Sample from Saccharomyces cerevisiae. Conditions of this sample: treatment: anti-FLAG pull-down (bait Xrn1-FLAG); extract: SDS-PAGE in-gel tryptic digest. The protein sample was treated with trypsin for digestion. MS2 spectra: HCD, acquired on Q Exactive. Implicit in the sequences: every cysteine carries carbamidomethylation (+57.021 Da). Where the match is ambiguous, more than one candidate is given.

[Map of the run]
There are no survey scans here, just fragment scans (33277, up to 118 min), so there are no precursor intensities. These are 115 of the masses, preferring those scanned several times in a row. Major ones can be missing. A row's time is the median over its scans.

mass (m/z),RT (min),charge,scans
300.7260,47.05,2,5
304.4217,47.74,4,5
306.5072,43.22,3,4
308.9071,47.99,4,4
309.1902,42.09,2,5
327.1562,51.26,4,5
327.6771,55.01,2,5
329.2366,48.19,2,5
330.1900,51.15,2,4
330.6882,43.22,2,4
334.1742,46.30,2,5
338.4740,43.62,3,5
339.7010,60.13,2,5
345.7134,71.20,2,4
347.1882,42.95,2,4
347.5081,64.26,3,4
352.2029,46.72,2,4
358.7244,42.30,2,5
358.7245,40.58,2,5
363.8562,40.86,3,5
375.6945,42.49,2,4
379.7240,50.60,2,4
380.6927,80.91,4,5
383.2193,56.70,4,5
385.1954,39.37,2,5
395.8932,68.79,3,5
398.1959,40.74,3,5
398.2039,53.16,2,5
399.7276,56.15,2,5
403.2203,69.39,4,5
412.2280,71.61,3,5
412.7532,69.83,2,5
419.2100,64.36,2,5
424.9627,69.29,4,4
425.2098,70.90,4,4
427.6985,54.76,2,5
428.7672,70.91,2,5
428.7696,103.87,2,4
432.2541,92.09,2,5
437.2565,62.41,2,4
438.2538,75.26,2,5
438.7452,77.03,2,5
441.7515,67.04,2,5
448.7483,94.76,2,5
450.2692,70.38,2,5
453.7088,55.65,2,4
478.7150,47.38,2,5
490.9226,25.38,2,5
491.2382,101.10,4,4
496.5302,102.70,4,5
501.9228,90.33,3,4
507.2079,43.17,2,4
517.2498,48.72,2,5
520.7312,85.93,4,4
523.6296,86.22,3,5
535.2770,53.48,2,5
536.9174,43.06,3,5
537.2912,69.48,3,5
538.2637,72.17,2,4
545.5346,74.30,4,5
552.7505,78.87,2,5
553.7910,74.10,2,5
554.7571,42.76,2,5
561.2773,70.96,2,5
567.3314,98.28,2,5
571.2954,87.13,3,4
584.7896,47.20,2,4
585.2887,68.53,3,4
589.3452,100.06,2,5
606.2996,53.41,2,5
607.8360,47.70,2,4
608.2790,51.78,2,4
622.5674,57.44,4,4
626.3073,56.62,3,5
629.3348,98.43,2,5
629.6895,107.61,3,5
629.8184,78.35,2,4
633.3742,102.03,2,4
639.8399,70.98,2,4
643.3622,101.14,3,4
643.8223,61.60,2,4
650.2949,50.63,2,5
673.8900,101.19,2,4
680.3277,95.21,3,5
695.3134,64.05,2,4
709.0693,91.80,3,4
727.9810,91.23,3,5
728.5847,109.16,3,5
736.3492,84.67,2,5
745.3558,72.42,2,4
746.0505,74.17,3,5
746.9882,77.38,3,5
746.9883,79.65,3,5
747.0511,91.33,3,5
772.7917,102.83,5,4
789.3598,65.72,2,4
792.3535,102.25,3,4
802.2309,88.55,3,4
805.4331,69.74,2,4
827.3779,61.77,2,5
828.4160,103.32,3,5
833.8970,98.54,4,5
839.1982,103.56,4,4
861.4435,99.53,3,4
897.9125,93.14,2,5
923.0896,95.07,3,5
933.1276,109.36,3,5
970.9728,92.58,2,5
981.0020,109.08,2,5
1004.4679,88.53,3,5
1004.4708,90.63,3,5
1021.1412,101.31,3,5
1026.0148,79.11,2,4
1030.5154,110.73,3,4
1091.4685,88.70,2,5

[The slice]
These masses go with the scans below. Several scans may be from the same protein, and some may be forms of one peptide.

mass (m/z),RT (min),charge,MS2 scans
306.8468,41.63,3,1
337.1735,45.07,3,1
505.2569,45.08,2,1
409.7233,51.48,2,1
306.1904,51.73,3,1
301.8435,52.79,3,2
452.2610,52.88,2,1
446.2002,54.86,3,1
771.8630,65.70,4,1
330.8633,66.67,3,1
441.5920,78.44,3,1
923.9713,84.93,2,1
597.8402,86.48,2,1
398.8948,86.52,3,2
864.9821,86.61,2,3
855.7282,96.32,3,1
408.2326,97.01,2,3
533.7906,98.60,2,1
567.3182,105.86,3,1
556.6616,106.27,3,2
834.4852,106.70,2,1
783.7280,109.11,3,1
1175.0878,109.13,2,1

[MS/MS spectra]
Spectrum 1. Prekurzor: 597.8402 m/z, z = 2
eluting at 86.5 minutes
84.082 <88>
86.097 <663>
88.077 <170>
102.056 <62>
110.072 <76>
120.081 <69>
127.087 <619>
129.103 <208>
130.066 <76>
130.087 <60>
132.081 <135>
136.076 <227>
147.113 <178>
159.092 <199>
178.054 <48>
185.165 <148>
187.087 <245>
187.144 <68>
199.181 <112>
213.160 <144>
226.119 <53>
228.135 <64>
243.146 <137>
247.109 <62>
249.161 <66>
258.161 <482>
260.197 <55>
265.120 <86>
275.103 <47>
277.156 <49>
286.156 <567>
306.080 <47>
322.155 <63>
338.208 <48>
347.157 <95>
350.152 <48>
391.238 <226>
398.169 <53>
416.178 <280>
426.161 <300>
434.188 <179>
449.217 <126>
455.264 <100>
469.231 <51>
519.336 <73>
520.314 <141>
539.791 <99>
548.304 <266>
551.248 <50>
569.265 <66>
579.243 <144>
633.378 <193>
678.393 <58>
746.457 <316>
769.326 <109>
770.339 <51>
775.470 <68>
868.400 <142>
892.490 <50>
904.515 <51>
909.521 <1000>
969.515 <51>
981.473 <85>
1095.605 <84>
Candidates:
1. VWYLNKPFK, 99%
From: Eukaryotic translation initiation factor 2A (YGR054W, P53235)
Peak labels:
| m/z | ion |
|---|---|
| 84.082 | imm K-17 |
| 86.097 | imm L/I |
| 120.081 | imm F |
| 129.103 | y1-18 |
| 130.087 | y1-17 |
| 136.076 | imm Y |
| 147.113 | y1 |
| 159.092 | imm W |
| 228.135 | int(LN) |
| 243.146 | int(NK) |
| 258.161 | a2 |
| 277.156 | y2-17 |
| 286.156 | b2 |
| 322.155 | int(WY-28) |
| 350.152 | int(WY) |
| 391.238 | y3 |
| 449.217 | b3 |
| 455.264 | y7^2 |
| 539.791 | y8-17^2 |
| 548.304 | y8^2 |
| 633.378 | y5 |
| 746.457 | y6 |
| 892.490 | y7-17 |
| 909.521 | y7 |
| 1095.605 | y8 |

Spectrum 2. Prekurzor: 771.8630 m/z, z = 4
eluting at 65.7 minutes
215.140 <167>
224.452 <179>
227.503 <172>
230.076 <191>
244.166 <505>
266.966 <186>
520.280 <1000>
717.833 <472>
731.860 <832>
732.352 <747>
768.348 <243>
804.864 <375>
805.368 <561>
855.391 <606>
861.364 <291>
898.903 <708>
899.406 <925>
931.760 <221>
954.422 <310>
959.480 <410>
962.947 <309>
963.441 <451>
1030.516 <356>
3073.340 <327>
Candidates:
1. KEYVPLDNAEQSTSSSQETKETEEEPK picked at isotope +1, 90%
From: H/ACA ribonucleoprotein complex subunit CBF5 (CBF5, P33322)
Peak labels:
| m/z | ion |
|---|---|
| 230.076 | int(DN) |
| 244.166 | y2 |
| 520.280 | b4 |
| 717.833 | y12^2 |
| 732.352 | y6 |
| 804.864 | y14^2 |
| 805.368 | y14^2 13C |
| 855.391 | y15^2 |
| 898.903 | y16^2 |
| 899.406 | y16^2 13C |
| 954.422 | y17-17^2 |
| 959.480 | b8 |
| 962.947 | y17^2 |
| 963.441 | y17^2 13C |
| 1030.516 | b9 |

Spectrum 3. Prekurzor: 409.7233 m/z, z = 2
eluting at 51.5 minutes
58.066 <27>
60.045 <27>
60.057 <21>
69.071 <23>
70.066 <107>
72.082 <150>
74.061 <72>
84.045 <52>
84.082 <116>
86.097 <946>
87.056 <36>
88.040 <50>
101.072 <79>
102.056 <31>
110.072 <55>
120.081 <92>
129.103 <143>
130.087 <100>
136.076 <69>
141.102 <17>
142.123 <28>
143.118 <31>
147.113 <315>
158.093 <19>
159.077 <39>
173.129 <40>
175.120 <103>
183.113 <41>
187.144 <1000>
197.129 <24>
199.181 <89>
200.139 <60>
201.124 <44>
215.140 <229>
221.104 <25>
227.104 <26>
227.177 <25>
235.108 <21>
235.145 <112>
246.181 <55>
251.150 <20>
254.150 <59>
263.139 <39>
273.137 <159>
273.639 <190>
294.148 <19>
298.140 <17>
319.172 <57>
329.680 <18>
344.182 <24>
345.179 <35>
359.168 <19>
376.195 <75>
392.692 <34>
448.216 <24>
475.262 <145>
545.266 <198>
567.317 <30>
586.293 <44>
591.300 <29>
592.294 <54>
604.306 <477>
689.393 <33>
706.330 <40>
Candidates:
1. TIEVSNR, 90%
From: Tricalbin-2 (TCB2, P48231)
Peak labels:
| m/z | ion |
|---|---|
| 60.045 | imm S |
| 72.082 | imm V |
| 74.061 | a1 |
| 84.045 | imm E-18 |
| 86.097 | imm L/I |
| 87.056 | imm N |
| 102.056 | imm E |
| 158.093 | y1-17 |
| 175.120 | y1 |
| 187.144 | a2 |
| 197.129 | b2-18 |
| 215.140 | b2 |
| 344.182 | b3 |
| 359.168 | y3-17 |
| 376.195 | y3 |
| 475.262 | y4 |
| 586.293 | y5-18 |
| 604.306 | y5 |

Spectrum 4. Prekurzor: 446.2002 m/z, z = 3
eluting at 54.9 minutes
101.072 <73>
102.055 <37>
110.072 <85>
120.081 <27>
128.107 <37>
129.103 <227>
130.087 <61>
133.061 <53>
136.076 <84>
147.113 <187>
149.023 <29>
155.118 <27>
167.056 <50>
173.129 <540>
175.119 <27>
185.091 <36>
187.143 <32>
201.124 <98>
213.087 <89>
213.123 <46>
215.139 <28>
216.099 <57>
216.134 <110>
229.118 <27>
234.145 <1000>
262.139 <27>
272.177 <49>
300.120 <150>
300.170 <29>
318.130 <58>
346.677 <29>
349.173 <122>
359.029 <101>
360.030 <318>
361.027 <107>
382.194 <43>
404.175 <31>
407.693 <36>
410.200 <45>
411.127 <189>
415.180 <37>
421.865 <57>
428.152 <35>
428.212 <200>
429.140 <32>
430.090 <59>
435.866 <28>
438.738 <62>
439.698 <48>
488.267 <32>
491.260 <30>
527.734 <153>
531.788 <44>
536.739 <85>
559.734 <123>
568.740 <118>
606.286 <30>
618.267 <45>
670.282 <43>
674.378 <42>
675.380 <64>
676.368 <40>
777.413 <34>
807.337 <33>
Candidates:
1. TVEEAHDFNM(+15.99)K, 99%
From: DNA-directed RNA polymerase II subunit RPB2 (RPB2, P08518)
Peak labels:
| m/z | ion |
|---|---|
| 102.055 | imm E |
| 110.072 | imm H |
| 120.081 | imm F |
| 129.103 | y1-18 |
| 130.087 | y1-17 |
| 147.113 | y1 |
| 173.129 | a2 |
| 201.124 | b2 |
| 404.175 | y6^2 |
| 407.693 | y7-64^2 |
| 439.698 | y7^2 |
| 491.260 | y4-64 |
| 536.739 | y9-64^2 |
| 559.734 | y9-18^2 |
| 568.740 | y9^2 |
| 606.286 | y5-64 |
| 618.267 | y10^2 |
| 670.282 | y5 |
| 807.337 | y6 |

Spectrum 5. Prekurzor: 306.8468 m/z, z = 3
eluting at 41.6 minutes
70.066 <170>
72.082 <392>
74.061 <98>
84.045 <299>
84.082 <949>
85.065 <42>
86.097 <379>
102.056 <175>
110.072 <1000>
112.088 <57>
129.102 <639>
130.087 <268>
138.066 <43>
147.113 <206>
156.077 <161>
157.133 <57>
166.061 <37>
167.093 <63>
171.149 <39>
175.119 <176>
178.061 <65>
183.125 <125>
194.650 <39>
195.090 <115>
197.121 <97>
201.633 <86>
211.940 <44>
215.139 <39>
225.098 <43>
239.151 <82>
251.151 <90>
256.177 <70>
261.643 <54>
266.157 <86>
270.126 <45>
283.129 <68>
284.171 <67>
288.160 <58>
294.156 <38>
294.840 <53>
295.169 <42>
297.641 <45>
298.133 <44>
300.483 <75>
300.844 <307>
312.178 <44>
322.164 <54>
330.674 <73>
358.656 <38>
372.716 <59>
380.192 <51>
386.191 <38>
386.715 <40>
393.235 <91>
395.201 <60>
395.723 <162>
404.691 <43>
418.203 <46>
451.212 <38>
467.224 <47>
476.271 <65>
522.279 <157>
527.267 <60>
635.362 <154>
Candidates:
1. VRHEIHK, 98%
From: U3 small nucleolar RNA-associated protein 15 (UTP15, Q04305)
Peak labels:
| m/z | ion |
|---|---|
| 72.082 | imm V |
| 74.061 | y1^2 |
| 84.045 | imm E-18 |
| 84.082 | imm K-17 |
| 86.097 | imm L/I |
| 102.056 | imm E |
| 110.072 | imm H |
| 112.088 | imm R-17 |
| 129.102 | y1-18 |
| 130.087 | y1-17 |
| 147.113 | y1 |
| 197.121 | b3^2 |
| 239.151 | b2-17 |
| 251.151 | int(IH) |
| 256.177 | b2 |
| 261.643 | b4^2 |
| 284.171 | y2 |
| 300.844 | parent-18^3 |
| 380.192 | int(HEI) |
| 386.715 | b6^2 |
| 393.235 | b3 |
| 522.279 | b4 |
| 635.362 | b5 |

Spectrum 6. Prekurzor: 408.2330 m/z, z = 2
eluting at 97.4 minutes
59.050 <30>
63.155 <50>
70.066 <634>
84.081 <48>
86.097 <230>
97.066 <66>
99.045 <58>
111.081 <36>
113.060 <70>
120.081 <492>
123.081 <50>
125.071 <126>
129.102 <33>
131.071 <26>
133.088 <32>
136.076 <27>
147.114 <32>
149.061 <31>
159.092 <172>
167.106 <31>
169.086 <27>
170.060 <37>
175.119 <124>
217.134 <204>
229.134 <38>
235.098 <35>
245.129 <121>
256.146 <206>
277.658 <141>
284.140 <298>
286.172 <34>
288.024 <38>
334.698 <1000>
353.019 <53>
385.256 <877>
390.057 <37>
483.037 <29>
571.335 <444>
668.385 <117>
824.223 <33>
Candidates: not identified

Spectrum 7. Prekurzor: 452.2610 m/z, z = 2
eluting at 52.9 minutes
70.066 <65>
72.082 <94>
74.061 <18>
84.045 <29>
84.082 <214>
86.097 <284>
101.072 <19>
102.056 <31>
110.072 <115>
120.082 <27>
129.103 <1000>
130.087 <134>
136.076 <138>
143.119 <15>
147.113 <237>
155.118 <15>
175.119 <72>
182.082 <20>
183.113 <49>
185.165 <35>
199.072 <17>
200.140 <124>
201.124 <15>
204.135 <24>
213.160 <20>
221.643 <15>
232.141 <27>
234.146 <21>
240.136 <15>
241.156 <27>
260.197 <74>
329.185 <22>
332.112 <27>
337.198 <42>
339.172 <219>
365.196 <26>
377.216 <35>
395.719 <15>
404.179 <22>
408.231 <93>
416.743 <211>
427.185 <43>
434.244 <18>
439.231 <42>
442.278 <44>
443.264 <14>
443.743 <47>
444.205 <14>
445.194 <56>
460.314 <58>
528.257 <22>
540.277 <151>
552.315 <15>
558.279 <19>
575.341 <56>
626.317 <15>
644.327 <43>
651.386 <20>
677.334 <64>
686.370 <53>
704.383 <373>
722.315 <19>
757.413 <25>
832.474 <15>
Candidates:
1. AKEDSLIK, 99%
From: H/ACA ribonucleoprotein complex subunit CBF5 (CBF5, P33322)
Peak labels:
| m/z | ion |
|---|---|
| 84.045 | imm E-18 |
| 84.082 | imm K-17 |
| 86.097 | imm L/I |
| 102.056 | imm E |
| 129.103 | y1-18 |
| 130.087 | y1-17 |
| 147.113 | y1 |
| 183.113 | b2-17 |
| 200.140 | b2 |
| 201.124 | int(SL) |
| 260.197 | y2 |
| 329.185 | b3 |
| 332.112 | int(EDS) |
| 408.231 | y7-17^2 |
| 416.743 | y7^2 |
| 427.185 | b4-17 |
| 444.205 | b4 |
| 445.194 | int(EDSL) |
| 460.314 | y4 |
| 575.341 | y5 |
| 626.317 | b6-18 |
| 644.327 | b6 |
| 686.370 | y6-18 |
| 704.383 | y6 |
| 757.413 | b7 |
| 832.474 | y7 |

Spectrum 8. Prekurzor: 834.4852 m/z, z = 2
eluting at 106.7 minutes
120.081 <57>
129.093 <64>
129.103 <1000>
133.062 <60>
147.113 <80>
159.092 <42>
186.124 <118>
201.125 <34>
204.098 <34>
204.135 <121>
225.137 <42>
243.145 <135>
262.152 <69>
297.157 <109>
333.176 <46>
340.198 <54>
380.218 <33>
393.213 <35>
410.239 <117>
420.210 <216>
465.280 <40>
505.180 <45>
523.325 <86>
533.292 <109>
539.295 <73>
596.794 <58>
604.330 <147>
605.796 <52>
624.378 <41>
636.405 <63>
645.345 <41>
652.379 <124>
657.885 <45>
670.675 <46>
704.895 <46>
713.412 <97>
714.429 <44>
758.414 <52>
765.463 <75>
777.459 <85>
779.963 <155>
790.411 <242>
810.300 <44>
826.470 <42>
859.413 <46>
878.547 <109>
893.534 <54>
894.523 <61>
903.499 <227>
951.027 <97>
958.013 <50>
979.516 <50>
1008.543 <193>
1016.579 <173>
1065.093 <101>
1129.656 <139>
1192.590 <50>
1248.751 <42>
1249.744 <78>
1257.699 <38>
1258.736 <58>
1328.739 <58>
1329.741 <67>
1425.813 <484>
Candidates:
1. GGKPAQLIIWALSEGK, 90%
From: Eukaryotic translation initiation factor 2A (YGR054W, P53235)
Peak labels:
| m/z | ion |
|---|---|
| 129.103 | y1-18 |
| 147.113 | y1 |
| 159.092 | imm W |
| 186.124 | y2-18 |
| 201.125 | int(LS) |
| 204.135 | y2 |
| 225.137 | b3-18 |
| 243.145 | b3 |
| 297.157 | int(PAQ) |
| 333.176 | y3 |
| 340.198 | b4 |
| 410.239 | int(PAQL) |
| 420.210 | y4 |
| 523.325 | int(PAQLI) |
| 533.292 | y5 |
| 539.295 | b6 |
| 604.330 | y6 |
| 636.405 | int(PAQLII) |
| 652.379 | b7 |
| 704.895 | y13-17^2 |
| 713.412 | y13^2 |
| 765.463 | b8 |
| 777.459 | y14^2 |
| 790.411 | y7 |
| 878.547 | b9 |
| 903.499 | y8 |
| 1016.579 | y9 |
| 1129.656 | y10 |
| 1248.751 | b12 |
| 1425.813 | y13 |

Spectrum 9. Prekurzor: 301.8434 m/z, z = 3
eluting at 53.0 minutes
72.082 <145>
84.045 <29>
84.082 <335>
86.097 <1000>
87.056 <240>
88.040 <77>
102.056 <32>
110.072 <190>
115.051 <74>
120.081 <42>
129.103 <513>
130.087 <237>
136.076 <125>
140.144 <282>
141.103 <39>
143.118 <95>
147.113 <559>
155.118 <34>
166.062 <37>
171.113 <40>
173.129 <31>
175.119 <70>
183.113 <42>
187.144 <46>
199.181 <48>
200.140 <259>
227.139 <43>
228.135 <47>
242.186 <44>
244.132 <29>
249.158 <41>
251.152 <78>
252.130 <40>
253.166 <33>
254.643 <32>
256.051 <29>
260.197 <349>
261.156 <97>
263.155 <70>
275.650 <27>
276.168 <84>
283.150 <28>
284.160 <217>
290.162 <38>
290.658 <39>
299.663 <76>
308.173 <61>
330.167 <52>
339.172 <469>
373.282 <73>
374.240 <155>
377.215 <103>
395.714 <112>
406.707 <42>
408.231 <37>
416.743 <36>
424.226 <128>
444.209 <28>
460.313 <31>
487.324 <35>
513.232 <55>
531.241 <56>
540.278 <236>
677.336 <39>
Same neutral mass as scan 7, at another charge and at about the same time. The peaks in common include scan 7's b2, b4, y1, y2, y4 and y7^2.
Candidates:
1. AKEDSLIK, 99%
From: H/ACA ribonucleoprotein complex subunit CBF5 (CBF5, P33322)
Peak labels:
| m/z | ion |
|---|---|
| 84.045 | imm E-18 |
| 84.082 | imm K-17 |
| 86.097 | imm L/I |
| 88.040 | imm D |
| 102.056 | imm E |
| 129.103 | y1-18 |
| 130.087 | y1-17 |
| 147.113 | y1 |
| 183.113 | b2-17 |
| 187.144 | y3^2 |
| 200.140 | b2 |
| 242.186 | y2-18 |
| 260.197 | y2 |
| 373.282 | y3 |
| 408.231 | y7-17^2 |
| 416.743 | y7^2 |
| 444.209 | b4 |
| 460.313 | y4 |
| 513.232 | b5-18 |
| 531.241 | b5 |
Probable co-eluting peptide: GGLHYTTR (3+), giving b2 115.051, y1 175.119, b3 228.135, y2 276.168, y3 377.215, y4 540.278, y5 677.336

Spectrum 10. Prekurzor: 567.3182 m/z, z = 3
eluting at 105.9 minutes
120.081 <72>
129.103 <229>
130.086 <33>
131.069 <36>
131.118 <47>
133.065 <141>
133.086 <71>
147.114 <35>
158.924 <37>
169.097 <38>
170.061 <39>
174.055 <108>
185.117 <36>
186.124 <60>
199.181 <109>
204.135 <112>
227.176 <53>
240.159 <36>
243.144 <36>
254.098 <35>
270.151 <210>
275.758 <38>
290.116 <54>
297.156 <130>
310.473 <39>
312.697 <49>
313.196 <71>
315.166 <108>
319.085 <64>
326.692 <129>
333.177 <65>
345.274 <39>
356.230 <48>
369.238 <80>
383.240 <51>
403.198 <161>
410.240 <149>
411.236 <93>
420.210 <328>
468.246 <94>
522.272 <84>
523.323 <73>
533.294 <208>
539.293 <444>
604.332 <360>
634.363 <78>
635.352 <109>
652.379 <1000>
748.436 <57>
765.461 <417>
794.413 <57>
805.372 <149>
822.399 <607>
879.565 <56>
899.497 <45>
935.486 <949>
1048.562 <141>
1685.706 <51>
Relative to scan 8, the neutral mass is about 31.98 Da heavier. The peaks in common include scan 8's b7, b8, y1, y2, y3, y4, y5 and y6. Shifted by that mass: scan 8's y7 to 822.399, y8 to 935.486, y9 to 1048.562.
Candidates:
1. GGKPAQLIIW(+31.99)ALSEGK, 90%
From: Eukaryotic translation initiation factor 2A (YGR054W, P53235)
Peak labels:
| m/z | ion |
|---|---|
| 129.103 | y1-18 |
| 130.086 | y1-17 |
| 147.114 | y1 |
| 169.097 | int(PA) |
| 186.124 | y2-18 |
| 199.181 | int(LI-28) |
| 204.135 | y2 |
| 227.176 | int(LI) |
| 243.144 | b3 |
| 270.151 | b6^2 |
| 290.116 | int(W(+31.99)A) |
| 297.156 | int(PAQ) |
| 315.166 | y3-18 |
| 326.692 | b7^2 |
| 333.177 | y3 |
| 383.240 | b8^2 |
| 403.198 | int(IW(+31.99)A) |
| 410.240 | int(PAQL) |
| 411.236 | b5 |
| 420.210 | y4 |
| 468.246 | y8^2 |
| 522.272 | b6-17 |
| 523.323 | int(PAQLI) |
| 533.294 | y5 |
| 539.293 | b6 |
| 604.332 | y6 |
| 634.363 | b7-18 |
| 635.352 | b7-17 |
| 652.379 | b7 |
| 748.436 | b8-17 |
| 765.461 | b8 |
| 805.372 | y7-17 |
| 822.399 | y7 |
| 935.486 | y8 |
| 1048.562 | y9 |

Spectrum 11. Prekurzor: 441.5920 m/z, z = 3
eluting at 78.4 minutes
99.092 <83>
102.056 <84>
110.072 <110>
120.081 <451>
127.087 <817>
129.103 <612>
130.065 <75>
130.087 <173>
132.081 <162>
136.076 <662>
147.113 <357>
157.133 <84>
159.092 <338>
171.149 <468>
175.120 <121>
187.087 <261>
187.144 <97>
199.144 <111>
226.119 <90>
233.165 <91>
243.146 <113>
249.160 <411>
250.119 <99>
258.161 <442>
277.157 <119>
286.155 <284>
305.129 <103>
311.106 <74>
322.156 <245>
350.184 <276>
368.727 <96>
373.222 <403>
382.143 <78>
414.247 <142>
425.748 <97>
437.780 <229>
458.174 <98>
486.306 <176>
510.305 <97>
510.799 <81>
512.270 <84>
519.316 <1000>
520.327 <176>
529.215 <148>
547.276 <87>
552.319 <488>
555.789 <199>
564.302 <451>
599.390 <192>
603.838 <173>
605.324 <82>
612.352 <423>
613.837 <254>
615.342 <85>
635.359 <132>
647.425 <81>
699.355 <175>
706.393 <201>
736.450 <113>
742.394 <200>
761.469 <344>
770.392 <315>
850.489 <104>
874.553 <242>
Against scan 1, this peptide measures about 128.09 Da heavier. Recurring here: that scan's b2 and y1. Shifted by that mass, divided by the ion's charge: scan 1's y5 to 761.469 (y6 here), y6 to 874.553 (y7 here), y7^2 to 519.316 (y8^2 here), y8^2 to 612.352 (y9^2 here).
Candidates:
1. VWYLNKPFKK, 99%
From: Eukaryotic translation initiation factor 2A (YGR054W, P53235)
Peak labels:
| m/z | ion |
|---|---|
| 120.081 | imm F |
| 129.103 | y1-18 |
| 130.087 | y1-17 |
| 136.076 | imm Y |
| 147.113 | y1 |
| 159.092 | imm W |
| 258.161 | a2 |
| 286.155 | b2 |
| 373.222 | int(KPF) |
| 437.780 | y7^2 |
| 510.799 | y8-17^2 |
| 519.316 | y8^2 |
| 603.838 | y9-17^2 |
| 612.352 | y9^2 |
| 647.425 | y5 |
| 761.469 | y6 |
| 874.553 | y7 |

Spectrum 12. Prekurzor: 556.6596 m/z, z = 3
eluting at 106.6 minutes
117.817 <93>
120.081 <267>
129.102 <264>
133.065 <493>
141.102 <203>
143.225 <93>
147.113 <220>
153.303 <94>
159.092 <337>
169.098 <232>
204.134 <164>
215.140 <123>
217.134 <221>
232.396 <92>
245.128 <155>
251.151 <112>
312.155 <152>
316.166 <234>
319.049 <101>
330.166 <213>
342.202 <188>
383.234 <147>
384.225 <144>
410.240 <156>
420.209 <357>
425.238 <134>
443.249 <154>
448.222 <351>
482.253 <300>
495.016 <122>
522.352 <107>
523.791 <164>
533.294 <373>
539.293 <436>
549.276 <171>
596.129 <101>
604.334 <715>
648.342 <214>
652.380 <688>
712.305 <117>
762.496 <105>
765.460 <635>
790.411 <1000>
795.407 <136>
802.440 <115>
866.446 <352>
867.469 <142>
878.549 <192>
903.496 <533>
The same neutral mass as scan 8, at another charge and at about the same time. The peaks in common include that scan's b9, y1, y2, y4, y5, y6, y7 and y8.
Candidates:
1. GGKPAQLIIWALSEGK, 90%
From: Eukaryotic translation initiation factor 2A (YGR054W, P53235)
Peak labels:
| m/z | ion |
|---|---|
| 129.102 | y1-18 |
| 141.102 | int(PA-28) |
| 147.113 | y1 |
| 159.092 | imm W |
| 169.098 | int(PA) |
| 204.134 | y2 |
| 312.155 | int(LSE-18) |
| 330.166 | int(LSE) |
| 383.234 | b8^2 |
| 410.240 | int(PAQL) |
| 420.209 | y4 |
| 443.249 | y8-18^2 |
| 533.294 | y5 |
| 539.293 | b6 |
| 604.334 | y6 |
| 652.380 | b7 |
| 765.460 | b8 |
| 790.411 | y7 |
| 878.549 | b9 |
| 903.496 | y8 |

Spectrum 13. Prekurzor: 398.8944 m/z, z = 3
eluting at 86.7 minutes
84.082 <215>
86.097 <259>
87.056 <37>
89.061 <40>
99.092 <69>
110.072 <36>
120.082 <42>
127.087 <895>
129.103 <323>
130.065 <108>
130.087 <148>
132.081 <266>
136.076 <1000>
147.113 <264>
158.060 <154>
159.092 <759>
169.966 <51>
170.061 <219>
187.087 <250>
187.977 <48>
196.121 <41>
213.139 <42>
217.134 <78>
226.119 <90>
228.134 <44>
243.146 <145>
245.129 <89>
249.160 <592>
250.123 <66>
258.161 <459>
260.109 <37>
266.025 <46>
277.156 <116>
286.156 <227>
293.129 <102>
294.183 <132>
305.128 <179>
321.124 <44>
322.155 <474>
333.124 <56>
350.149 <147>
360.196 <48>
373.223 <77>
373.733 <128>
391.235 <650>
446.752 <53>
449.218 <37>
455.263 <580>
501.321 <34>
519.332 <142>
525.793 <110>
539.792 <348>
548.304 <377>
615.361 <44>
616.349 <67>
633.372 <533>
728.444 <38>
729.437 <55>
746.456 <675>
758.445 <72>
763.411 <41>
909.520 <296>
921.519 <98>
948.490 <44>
The same neutral mass as scan 1, in a different charge state and at about the same time. Recurring here: that scan's b3, y1, y3, y5, y6, y7, y7^2 and y8^2.
Candidates:
1. VWYLNKPFK, 99%
From: Eukaryotic translation initiation factor 2A (YGR054W, P53235)
Peak labels:
| m/z | ion |
|---|---|
| 84.082 | imm K-17 |
| 86.097 | imm L/I |
| 87.056 | imm N |
| 120.082 | imm F |
| 129.103 | y1-18 |
| 130.087 | y1-17 |
| 136.076 | imm Y |
| 147.113 | y1 |
| 159.092 | imm W |
| 196.121 | y3^2 |
| 217.134 | int(PF-28) |
| 228.134 | int(LN) |
| 243.146 | int(NK) |
| 245.129 | int(PF) |
| 258.161 | a2 |
| 277.156 | y2-17 |
| 286.156 | b2 |
| 294.183 | y2 |
| 322.155 | int(WY-28) |
| 350.149 | int(WY) |
| 373.223 | y3-18 |
| 373.733 | y6^2 |
| 391.235 | y3 |
| 446.752 | y7-17^2 |
| 449.218 | b3 |
| 455.263 | y7^2 |
| 501.321 | y4-18 |
| 519.332 | y4 |
| 539.792 | y8-17^2 |
| 548.304 | y8^2 |
| 616.349 | y5-17 |
| 633.372 | y5 |
| 729.437 | y6-17 |
| 746.456 | y6 |
| 909.520 | y7 |

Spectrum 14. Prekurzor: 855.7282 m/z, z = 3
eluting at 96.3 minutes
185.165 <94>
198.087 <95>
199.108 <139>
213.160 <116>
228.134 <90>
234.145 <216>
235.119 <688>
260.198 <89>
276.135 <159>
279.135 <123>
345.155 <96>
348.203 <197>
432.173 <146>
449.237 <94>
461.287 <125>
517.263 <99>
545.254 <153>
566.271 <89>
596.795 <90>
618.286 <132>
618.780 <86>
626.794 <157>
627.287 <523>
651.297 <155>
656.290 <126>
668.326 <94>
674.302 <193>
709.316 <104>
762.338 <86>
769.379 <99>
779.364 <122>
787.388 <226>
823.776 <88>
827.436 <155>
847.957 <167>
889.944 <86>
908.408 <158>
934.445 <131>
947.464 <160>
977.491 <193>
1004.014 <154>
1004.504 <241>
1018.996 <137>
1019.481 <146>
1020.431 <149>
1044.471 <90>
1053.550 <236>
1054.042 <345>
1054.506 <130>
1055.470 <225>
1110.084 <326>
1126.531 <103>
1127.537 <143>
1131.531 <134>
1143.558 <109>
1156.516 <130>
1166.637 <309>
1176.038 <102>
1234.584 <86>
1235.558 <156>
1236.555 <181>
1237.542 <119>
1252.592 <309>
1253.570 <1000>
Candidates:
1. TSQDIELFQSYPTFEQSN(+0.98)TNSK, 95%
From: Eukaryotic translation initiation factor 2A (YGR054W, P53235)
Peak labels:
| m/z | ion |
|---|---|
| 234.145 | y2 |
| 432.173 | b4 |
| 449.237 | y4 |
| 517.263 | a5 |
| 545.254 | b5 |
| 618.286 | y11-18^2 |
| 618.780 | y11-17^2 |
| 627.287 | y11^2 |
| 651.297 | y6 |
| 656.290 | b6-18 |
| 674.302 | b6 |
| 762.338 | y7-17 |
| 769.379 | b7-18 |
| 779.364 | y7 |
| 787.388 | b7 |
| 908.408 | y8 |
| 934.445 | b8 |
| 1055.470 | y9 |
| 1131.531 | b10-18 |
| 1156.516 | y10 |
| 1235.558 | y11-18 |
| 1236.555 | y11-17 |
| 1253.570 | y11 |

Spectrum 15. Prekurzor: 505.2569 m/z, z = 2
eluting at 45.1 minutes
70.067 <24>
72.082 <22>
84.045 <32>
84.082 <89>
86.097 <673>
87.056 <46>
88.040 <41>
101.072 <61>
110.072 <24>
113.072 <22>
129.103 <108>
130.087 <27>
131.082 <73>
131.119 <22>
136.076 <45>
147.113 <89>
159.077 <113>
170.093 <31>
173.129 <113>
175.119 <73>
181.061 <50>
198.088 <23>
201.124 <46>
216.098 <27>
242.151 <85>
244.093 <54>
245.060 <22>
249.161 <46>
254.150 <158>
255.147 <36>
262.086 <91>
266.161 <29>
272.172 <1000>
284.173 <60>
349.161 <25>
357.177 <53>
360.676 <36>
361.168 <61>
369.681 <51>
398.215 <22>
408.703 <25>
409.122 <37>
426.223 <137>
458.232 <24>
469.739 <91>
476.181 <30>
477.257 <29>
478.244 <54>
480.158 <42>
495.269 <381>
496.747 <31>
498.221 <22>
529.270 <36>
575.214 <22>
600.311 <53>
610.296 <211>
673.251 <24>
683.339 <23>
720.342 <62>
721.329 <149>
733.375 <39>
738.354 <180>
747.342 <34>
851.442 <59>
Candidates:
1. ASIQDPNHK, 99%
From: Eukaryotic translation initiation factor 2A (YGR054W, P53235)
Peak labels:
| m/z | ion |
|---|---|
| 70.067 | imm P |
| 84.045 | imm Q-17 |
| 84.082 | imm K-17 |
| 86.097 | imm L/I |
| 87.056 | imm N |
| 88.040 | imm D |
| 101.072 | imm Q |
| 110.072 | imm H |
| 129.103 | y1-18 |
| 130.087 | y1-17 |
| 131.082 | a2 |
| 147.113 | y1 |
| 159.077 | b2 |
| 173.129 | int(SI-28) |
| 201.124 | int(SI) |
| 216.098 | int(QD-28) |
| 242.151 | int(IQ) |
| 244.093 | int(QD) |
| 254.150 | b3-18 |
| 266.161 | y2-18 |
| 284.173 | y2 |
| 349.161 | int(PNH) |
| 357.177 | int(IQD) |
| 360.676 | y6-18^2 |
| 361.168 | y6-17^2 |
| 369.681 | y6^2 |
| 398.215 | y3 |
| 426.223 | y7^2 |
| 469.739 | y8^2 |
| 477.257 | y4-18 |
| 478.244 | y4-17 |
| 495.269 | y4 |
| 496.747 | parent-17^2 |
| 498.221 | b5-17 |
| 610.296 | y5 |
| 720.342 | y6-18 |
| 721.329 | y6-17 |
| 738.354 | y6 |
| 851.442 | y7 |

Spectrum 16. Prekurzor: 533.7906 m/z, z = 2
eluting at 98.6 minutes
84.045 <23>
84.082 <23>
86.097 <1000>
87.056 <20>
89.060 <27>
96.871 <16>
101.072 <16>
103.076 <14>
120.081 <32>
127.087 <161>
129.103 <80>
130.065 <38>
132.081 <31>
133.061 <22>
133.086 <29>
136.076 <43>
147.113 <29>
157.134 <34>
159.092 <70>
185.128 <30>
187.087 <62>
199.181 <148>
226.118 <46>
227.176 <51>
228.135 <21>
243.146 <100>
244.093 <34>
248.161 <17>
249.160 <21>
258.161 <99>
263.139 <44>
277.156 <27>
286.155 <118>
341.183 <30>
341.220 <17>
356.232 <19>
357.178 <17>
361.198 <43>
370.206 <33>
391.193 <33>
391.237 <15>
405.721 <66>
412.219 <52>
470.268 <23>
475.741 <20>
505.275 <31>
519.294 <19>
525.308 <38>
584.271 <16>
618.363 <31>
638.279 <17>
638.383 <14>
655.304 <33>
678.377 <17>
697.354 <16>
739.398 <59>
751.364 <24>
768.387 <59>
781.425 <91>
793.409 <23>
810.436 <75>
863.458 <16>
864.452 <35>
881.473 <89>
Relative to scan 13, this peptide measures about 128.09 Da lighter. Shared peaks include that scan's b2. Moved by the same mass: scan 13's y3 to 263.139 (y2 here), y4 to 391.237 (y3 here), y5 to 505.275 (y4 here), y6 to 618.363 (y5 here), y7 to 781.425 (y6 here).
Candidates:
1. VWYLNKPF, 70%
From: Eukaryotic translation initiation factor 2A (YGR054W, P53235), if the peptide is right
Peak labels:
| m/z | ion |
|---|---|
| 84.082 | imm K-17 |
| 86.097 | imm L/I |
| 87.056 | imm N |
| 120.081 | imm F |
| 136.076 | imm Y |
| 159.092 | imm W |
| 228.135 | int(LN) |
| 243.146 | int(NK) |
| 249.160 | int(YL-28) |
| 258.161 | a2 |
| 263.139 | y2 |
| 277.156 | int(YL) |
| 286.155 | b2 |
| 356.232 | int(LNK) |
| 391.237 | y3 |
| 475.741 | y7-17^2 |
| 505.275 | y4 |
| 519.294 | int(YLNK) |
| 618.363 | y5 |
| 781.425 | y6 |

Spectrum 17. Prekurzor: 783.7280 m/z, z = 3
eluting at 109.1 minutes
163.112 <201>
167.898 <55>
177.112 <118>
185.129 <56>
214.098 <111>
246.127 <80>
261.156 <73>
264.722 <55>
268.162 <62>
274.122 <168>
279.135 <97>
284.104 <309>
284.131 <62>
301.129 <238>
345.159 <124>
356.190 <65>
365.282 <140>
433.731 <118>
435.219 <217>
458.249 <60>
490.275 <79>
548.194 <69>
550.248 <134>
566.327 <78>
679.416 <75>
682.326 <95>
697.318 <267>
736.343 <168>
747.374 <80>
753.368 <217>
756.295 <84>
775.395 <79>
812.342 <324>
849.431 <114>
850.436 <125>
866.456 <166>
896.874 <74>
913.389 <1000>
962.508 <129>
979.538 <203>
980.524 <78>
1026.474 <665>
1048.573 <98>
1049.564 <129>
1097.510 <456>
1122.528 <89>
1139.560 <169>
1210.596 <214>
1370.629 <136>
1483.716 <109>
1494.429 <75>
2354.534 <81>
Candidates:
1. WNPLGNAILCLAITDFDSSNK, 99%
From: Eukaryotic translation initiation factor 2A (YGR054W, P53235)
Peak labels:
| m/z | ion |
|---|---|
| 185.129 | int(AI) |
| 246.127 | int(LC-28) |
| 261.156 | y2 |
| 274.122 | int(LC) |
| 284.104 | b2-17 |
| 301.129 | b2 |
| 345.159 | int(CLA) |
| 435.219 | y4 |
| 550.248 | y5 |
| 566.327 | int(PLGNAI) |
| 682.326 | b6 |
| 697.318 | y6 |
| 736.343 | b7-17 |
| 753.368 | b7 |
| 812.342 | y7 |
| 849.431 | b8-17 |
| 850.436 | b8-17 13C |
| 866.456 | b8 |
| 913.389 | y8 |
| 962.508 | b9-17 |
| 979.538 | b9 |
| 1026.474 | y9 |
| 1097.510 | y10 |
| 1122.528 | b10-17 |
| 1139.560 | b10 |
| 1210.596 | y11 |
| 1370.629 | y12 |
| 1483.716 | y13 |

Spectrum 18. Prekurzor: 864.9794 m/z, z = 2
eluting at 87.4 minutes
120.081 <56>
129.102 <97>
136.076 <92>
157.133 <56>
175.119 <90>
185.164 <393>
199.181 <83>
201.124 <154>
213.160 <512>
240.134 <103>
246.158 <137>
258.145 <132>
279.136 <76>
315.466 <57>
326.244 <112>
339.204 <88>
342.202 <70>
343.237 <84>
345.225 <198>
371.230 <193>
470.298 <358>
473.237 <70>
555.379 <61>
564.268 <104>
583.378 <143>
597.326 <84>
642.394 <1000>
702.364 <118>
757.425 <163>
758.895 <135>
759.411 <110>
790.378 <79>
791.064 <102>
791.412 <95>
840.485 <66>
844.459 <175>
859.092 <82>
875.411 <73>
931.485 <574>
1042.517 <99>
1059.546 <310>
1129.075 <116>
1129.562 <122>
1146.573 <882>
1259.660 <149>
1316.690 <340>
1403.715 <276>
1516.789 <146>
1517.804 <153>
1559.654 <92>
Candidates:
1. LVISGLSQSSDPSIVAR, 99%
From: Splicing factor MUD2 (MUD2, P36084)
Peak labels:
| m/z | ion |
|---|---|
| 175.119 | y1 |
| 185.164 | a2 |
| 201.124 | int(IS) |
| 213.160 | b2 |
| 240.134 | int(ISG-18) |
| 246.158 | y2 |
| 258.145 | int(ISG) |
| 326.244 | b3 |
| 345.225 | y3 |
| 371.230 | int(ISGL) |
| 470.298 | b5 |
| 583.378 | b6 |
| 642.394 | y6 |
| 702.364 | y14^2 |
| 757.425 | y7 |
| 844.459 | y8 |
| 931.485 | y9 |
| 1042.517 | y10-17 |
| 1059.546 | y10 |
| 1129.562 | y11-17 |
| 1146.573 | y11 |
| 1259.660 | y12 |
| 1316.690 | y13 |
| 1403.715 | y14 |
| 1516.789 | y15 |
| 1517.804 | y15 13C |

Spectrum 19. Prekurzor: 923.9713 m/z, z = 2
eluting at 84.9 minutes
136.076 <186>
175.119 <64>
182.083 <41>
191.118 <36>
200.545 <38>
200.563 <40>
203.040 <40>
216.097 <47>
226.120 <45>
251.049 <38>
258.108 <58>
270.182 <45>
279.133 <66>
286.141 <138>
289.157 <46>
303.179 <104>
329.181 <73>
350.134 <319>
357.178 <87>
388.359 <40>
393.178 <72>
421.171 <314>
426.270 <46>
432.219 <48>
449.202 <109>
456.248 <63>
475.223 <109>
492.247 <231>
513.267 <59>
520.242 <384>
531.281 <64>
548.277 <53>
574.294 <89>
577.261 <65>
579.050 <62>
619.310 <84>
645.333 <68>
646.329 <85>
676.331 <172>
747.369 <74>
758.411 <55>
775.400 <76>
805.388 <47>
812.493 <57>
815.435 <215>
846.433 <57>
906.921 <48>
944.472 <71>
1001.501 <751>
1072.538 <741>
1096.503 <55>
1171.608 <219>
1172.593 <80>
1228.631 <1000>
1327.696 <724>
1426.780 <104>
Candidates:
1. YADAVVGVAGEGLNVEQR, 99%
From: Pleiotropic ABC efflux transporter of multiple drugs (PDR5, P33302)
Peak labels:
| m/z | ion |
|---|---|
| 136.076 | imm Y |
| 175.119 | y1 |
| 258.108 | int(EQ) |
| 270.182 | int(AVV) |
| 286.141 | int(DAV) |
| 303.179 | y2 |
| 350.134 | b3 |
| 357.178 | int(VEQ) |
| 393.178 | a4 |
| 421.171 | b4 |
| 432.219 | y3 |
| 456.248 | int(LNVE) |
| 492.247 | y9-18^2 |
| 520.242 | b5 |
| 531.281 | y4 |
| 619.310 | b6 |
| 645.333 | y5 |
| 676.331 | b7 |
| 758.411 | y6 |
| 775.400 | b8 |
| 815.435 | y7 |
| 846.433 | b9 |
| 944.472 | y8 |
| 1001.501 | y9 |
| 1072.538 | y10 |
| 1171.608 | y11 |
| 1228.631 | y12 |
| 1327.696 | y13 |
| 1426.780 | y14 |

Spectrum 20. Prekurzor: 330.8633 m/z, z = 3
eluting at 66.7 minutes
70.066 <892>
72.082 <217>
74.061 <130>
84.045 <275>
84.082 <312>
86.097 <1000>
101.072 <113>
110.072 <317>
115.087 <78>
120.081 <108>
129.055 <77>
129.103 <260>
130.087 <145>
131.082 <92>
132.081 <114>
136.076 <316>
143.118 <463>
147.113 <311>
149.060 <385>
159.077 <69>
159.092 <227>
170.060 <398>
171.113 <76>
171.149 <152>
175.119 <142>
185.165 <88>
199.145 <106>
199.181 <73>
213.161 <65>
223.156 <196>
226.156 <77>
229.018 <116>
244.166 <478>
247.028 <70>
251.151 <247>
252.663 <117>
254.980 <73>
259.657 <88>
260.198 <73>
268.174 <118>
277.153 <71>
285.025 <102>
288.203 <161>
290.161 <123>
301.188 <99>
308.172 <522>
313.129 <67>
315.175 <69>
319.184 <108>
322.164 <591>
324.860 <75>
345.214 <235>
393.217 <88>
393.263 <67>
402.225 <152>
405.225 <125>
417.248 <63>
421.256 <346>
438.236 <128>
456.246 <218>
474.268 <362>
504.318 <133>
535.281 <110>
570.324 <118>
Candidates:
1. GIHIPQTPK, 99%
From: Pleiotropic ABC efflux transporter of multiple drugs (PDR5, P33302)
Peak labels:
| m/z | ion |
|---|---|
| 70.066 | imm P |
| 74.061 | y1^2 |
| 84.045 | imm Q-17 |
| 84.082 | imm K-17 |
| 86.097 | imm L/I |
| 101.072 | imm Q |
| 110.072 | imm H |
| 129.103 | y1-18 |
| 130.087 | y1-17 |
| 143.118 | a2 |
| 147.113 | y1 |
| 171.113 | b2 |
| 223.156 | int(IH-28) |
| 226.156 | y2-18 |
| 244.166 | y2 |
| 251.151 | int(IH) |
| 259.657 | b5^2 |
| 277.153 | y5-17^2 |
| 290.161 | b3-18 |
| 308.172 | b3 |
| 315.175 | b6-17^2 |
| 324.860 | parent-18^3 |
| 345.214 | y3 |
| 393.263 | a4 |
| 402.225 | y7-17^2 |
| 421.256 | b4 |
| 456.246 | y4-17 |
| 570.324 | y5 |

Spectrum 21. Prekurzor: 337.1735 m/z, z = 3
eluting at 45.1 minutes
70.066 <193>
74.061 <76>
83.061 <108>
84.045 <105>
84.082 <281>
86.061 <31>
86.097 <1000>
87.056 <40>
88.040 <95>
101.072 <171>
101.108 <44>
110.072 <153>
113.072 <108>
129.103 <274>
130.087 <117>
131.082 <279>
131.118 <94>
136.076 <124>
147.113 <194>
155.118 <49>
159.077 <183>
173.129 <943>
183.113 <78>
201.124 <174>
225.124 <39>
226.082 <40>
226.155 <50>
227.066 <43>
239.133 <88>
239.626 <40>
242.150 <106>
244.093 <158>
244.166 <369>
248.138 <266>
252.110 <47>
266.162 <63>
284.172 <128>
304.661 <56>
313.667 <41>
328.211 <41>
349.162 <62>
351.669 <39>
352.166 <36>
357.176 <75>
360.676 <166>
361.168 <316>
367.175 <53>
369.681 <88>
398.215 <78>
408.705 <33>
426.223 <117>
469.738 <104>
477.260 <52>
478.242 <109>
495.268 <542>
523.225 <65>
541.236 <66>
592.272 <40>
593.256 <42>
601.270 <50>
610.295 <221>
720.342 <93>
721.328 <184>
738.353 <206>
The same neutral mass as scan 15, in a different charge state and at about the same time. Recurring here: scan 15's y2, y3, y4, y5, y6, y6^2, y7^2 and y8^2.
Candidates:
1. ASIQDPNHK, 99%
From: Eukaryotic translation initiation factor 2A (YGR054W, P53235)
Peak labels:
| m/z | ion |
|---|---|
| 70.066 | imm P |
| 74.061 | y1^2 |
| 84.045 | imm Q-17 |
| 84.082 | imm K-17 |
| 86.097 | imm L/I |
| 87.056 | imm N |
| 88.040 | imm D |
| 101.072 | imm Q |
| 101.108 | imm K |
| 110.072 | imm H |
| 129.103 | y1-18 |
| 130.087 | y1-17 |
| 131.082 | a2 |
| 147.113 | y1 |
| 159.077 | b2 |
| 173.129 | int(SI-28) |
| 183.113 | int(SI-18) |
| 201.124 | int(SI) |
| 239.626 | y4-17^2 |
| 242.150 | int(IQ) |
| 244.093 | int(QD) |
| 244.166 | a3 |
| 248.138 | y4^2 |
| 252.110 | int(NH) |
| 266.162 | y2-18 |
| 284.172 | y2 |
| 349.162 | int(PNH) |
| 357.176 | int(IQD) |
| 360.676 | y6-18^2 |
| 361.168 | y6-17^2 |
| 369.681 | y6^2 |
| 398.215 | y3 |
| 426.223 | y7^2 |
| 469.738 | y8^2 |
| 477.260 | y4-18 |
| 478.242 | y4-17 |
| 495.268 | y4 |
| 610.295 | y5 |
| 720.342 | y6-18 |
| 721.328 | y6-17 |
| 738.353 | y6 |

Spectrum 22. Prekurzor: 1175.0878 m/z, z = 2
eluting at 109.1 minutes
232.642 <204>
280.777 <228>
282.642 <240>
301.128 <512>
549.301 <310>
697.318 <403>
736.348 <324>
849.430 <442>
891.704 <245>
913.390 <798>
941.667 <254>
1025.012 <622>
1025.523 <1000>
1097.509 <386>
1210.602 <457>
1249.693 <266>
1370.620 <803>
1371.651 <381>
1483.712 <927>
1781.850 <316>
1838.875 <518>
The same neutral mass as scan 17, in a different charge state and at about the same time. Recurring here: scan 17's b2, y6, y8, y10, y11, y12 and y13.
Candidates:
1. WNPLGNAILCLAITDFDSSNK, 90%
From: Eukaryotic translation initiation factor 2A (YGR054W, P53235)
Peak labels:
| m/z | ion |
|---|---|
| 301.128 | b2 |
| 697.318 | y6 |
| 736.348 | b7-17 |
| 849.430 | b8-17 |
| 913.390 | y8 |
| 1025.012 | y19^2 |
| 1025.523 | y19^2 13C |
| 1097.509 | y10 |
| 1210.602 | y11 |
| 1370.620 | y12 |
| 1483.712 | y13 |
| 1781.850 | y16 |
| 1838.875 | y17 |

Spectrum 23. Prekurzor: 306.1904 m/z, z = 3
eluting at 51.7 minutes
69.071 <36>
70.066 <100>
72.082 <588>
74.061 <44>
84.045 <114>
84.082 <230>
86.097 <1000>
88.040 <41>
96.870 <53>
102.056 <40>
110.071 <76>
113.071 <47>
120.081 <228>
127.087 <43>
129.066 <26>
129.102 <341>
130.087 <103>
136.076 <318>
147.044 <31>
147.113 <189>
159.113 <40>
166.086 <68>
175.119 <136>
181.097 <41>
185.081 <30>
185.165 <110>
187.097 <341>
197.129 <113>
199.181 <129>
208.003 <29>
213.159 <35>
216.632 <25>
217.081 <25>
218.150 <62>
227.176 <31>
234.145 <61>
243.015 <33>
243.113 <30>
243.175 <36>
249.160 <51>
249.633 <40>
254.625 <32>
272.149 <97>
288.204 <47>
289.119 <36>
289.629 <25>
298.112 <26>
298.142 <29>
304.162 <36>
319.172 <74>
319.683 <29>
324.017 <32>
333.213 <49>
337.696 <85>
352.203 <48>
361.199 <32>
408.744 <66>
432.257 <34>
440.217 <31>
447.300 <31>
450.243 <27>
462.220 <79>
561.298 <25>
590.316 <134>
Candidates:
1. VLIKDEAK picked at isotope +1, 99%
From: Protein phosphatase PP2A regulatory subunit A (TPD3, P31383)
Peak labels:
| m/z | ion |
|---|---|
| 72.082 | imm V |
| 74.061 | y1^2 |
| 84.045 | imm E-18 |
| 84.082 | imm K-17 |
| 86.097 | imm L/I |
| 88.040 | imm D |
| 102.056 | imm E |
| 129.102 | y1-18 |
| 130.087 | y1-17 |
| 147.113 | y1 |
| 185.165 | a2 |
| 213.159 | b2 |
| 218.150 | y2 |
| 352.203 | y6^2 |
| 408.744 | y7^2 |
| 462.220 | y4 |
| 590.316 | y5 |

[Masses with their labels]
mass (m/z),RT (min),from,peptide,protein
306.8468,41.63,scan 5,VRHEIHK,UTP15
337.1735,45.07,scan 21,ASIQDPNHK,YGR054W
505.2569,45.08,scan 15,ASIQDPNHK,YGR054W
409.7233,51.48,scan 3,TIEVSNR,TCB2
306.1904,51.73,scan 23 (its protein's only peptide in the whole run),VLIKDEAK picked at isotope +1,TPD3 (rests on one peptide)
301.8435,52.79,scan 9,AKEDSLIK,CBF5
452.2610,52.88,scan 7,AKEDSLIK,CBF5
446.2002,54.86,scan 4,TVEEAHDFNM(+15.99)K,RPB2
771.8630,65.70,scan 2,KEYVPLDNAEQSTSSSQETKETEEEPK picked at isotope +1,CBF5
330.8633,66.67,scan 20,GIHIPQTPK,PDR5
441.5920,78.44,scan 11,VWYLNKPFKK,YGR054W
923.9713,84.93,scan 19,YADAVVGVAGEGLNVEQR,PDR5
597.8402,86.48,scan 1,VWYLNKPFK,YGR054W
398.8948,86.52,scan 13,VWYLNKPFK,YGR054W
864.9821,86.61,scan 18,LVISGLSQSSDPSIVAR,MUD2
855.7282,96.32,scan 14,TSQDIELFQSYPTFEQSN(+0.98)TNSK,YGR054W
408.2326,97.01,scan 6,unknown,-
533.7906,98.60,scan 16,VWYLNKPF (uncertain),"YGR054W, if the peptide is right"
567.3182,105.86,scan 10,GGKPAQLIIW(+31.99)ALSEGK,YGR054W
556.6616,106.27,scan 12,GGKPAQLIIWALSEGK,YGR054W
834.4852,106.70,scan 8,GGKPAQLIIWALSEGK,YGR054W
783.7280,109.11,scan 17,WNPLGNAILCLAITDFDSSNK,YGR054W
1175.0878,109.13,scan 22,WNPLGNAILCLAITDFDSSNK,YGR054W

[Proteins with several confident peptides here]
- Scans 1, 8, 10, 11, 12, 13, 14, 15, 17, 21 and 22: 6 peptides of Eukaryotic translation initiation factor 2A (YGR054W, P53235). These scans cover residues 9-30, 92-100, 104-113, 205-220 and 240-260 of its 642 residues. Scan 16 may belong here too.
- Scans 2, 7 and 9: 2 peptides of H/ACA ribonucleoprotein complex subunit CBF5 (CBF5, P33322). These scans cover residues 384-410 and 412-419 of its 483 residues.
- Scans 19 and 20: 2 peptides of Pleiotropic ABC efflux transporter of multiple drugs (PDR5, P33302). These scans cover residues 437-445 and 998-1015 of its 1511 residues.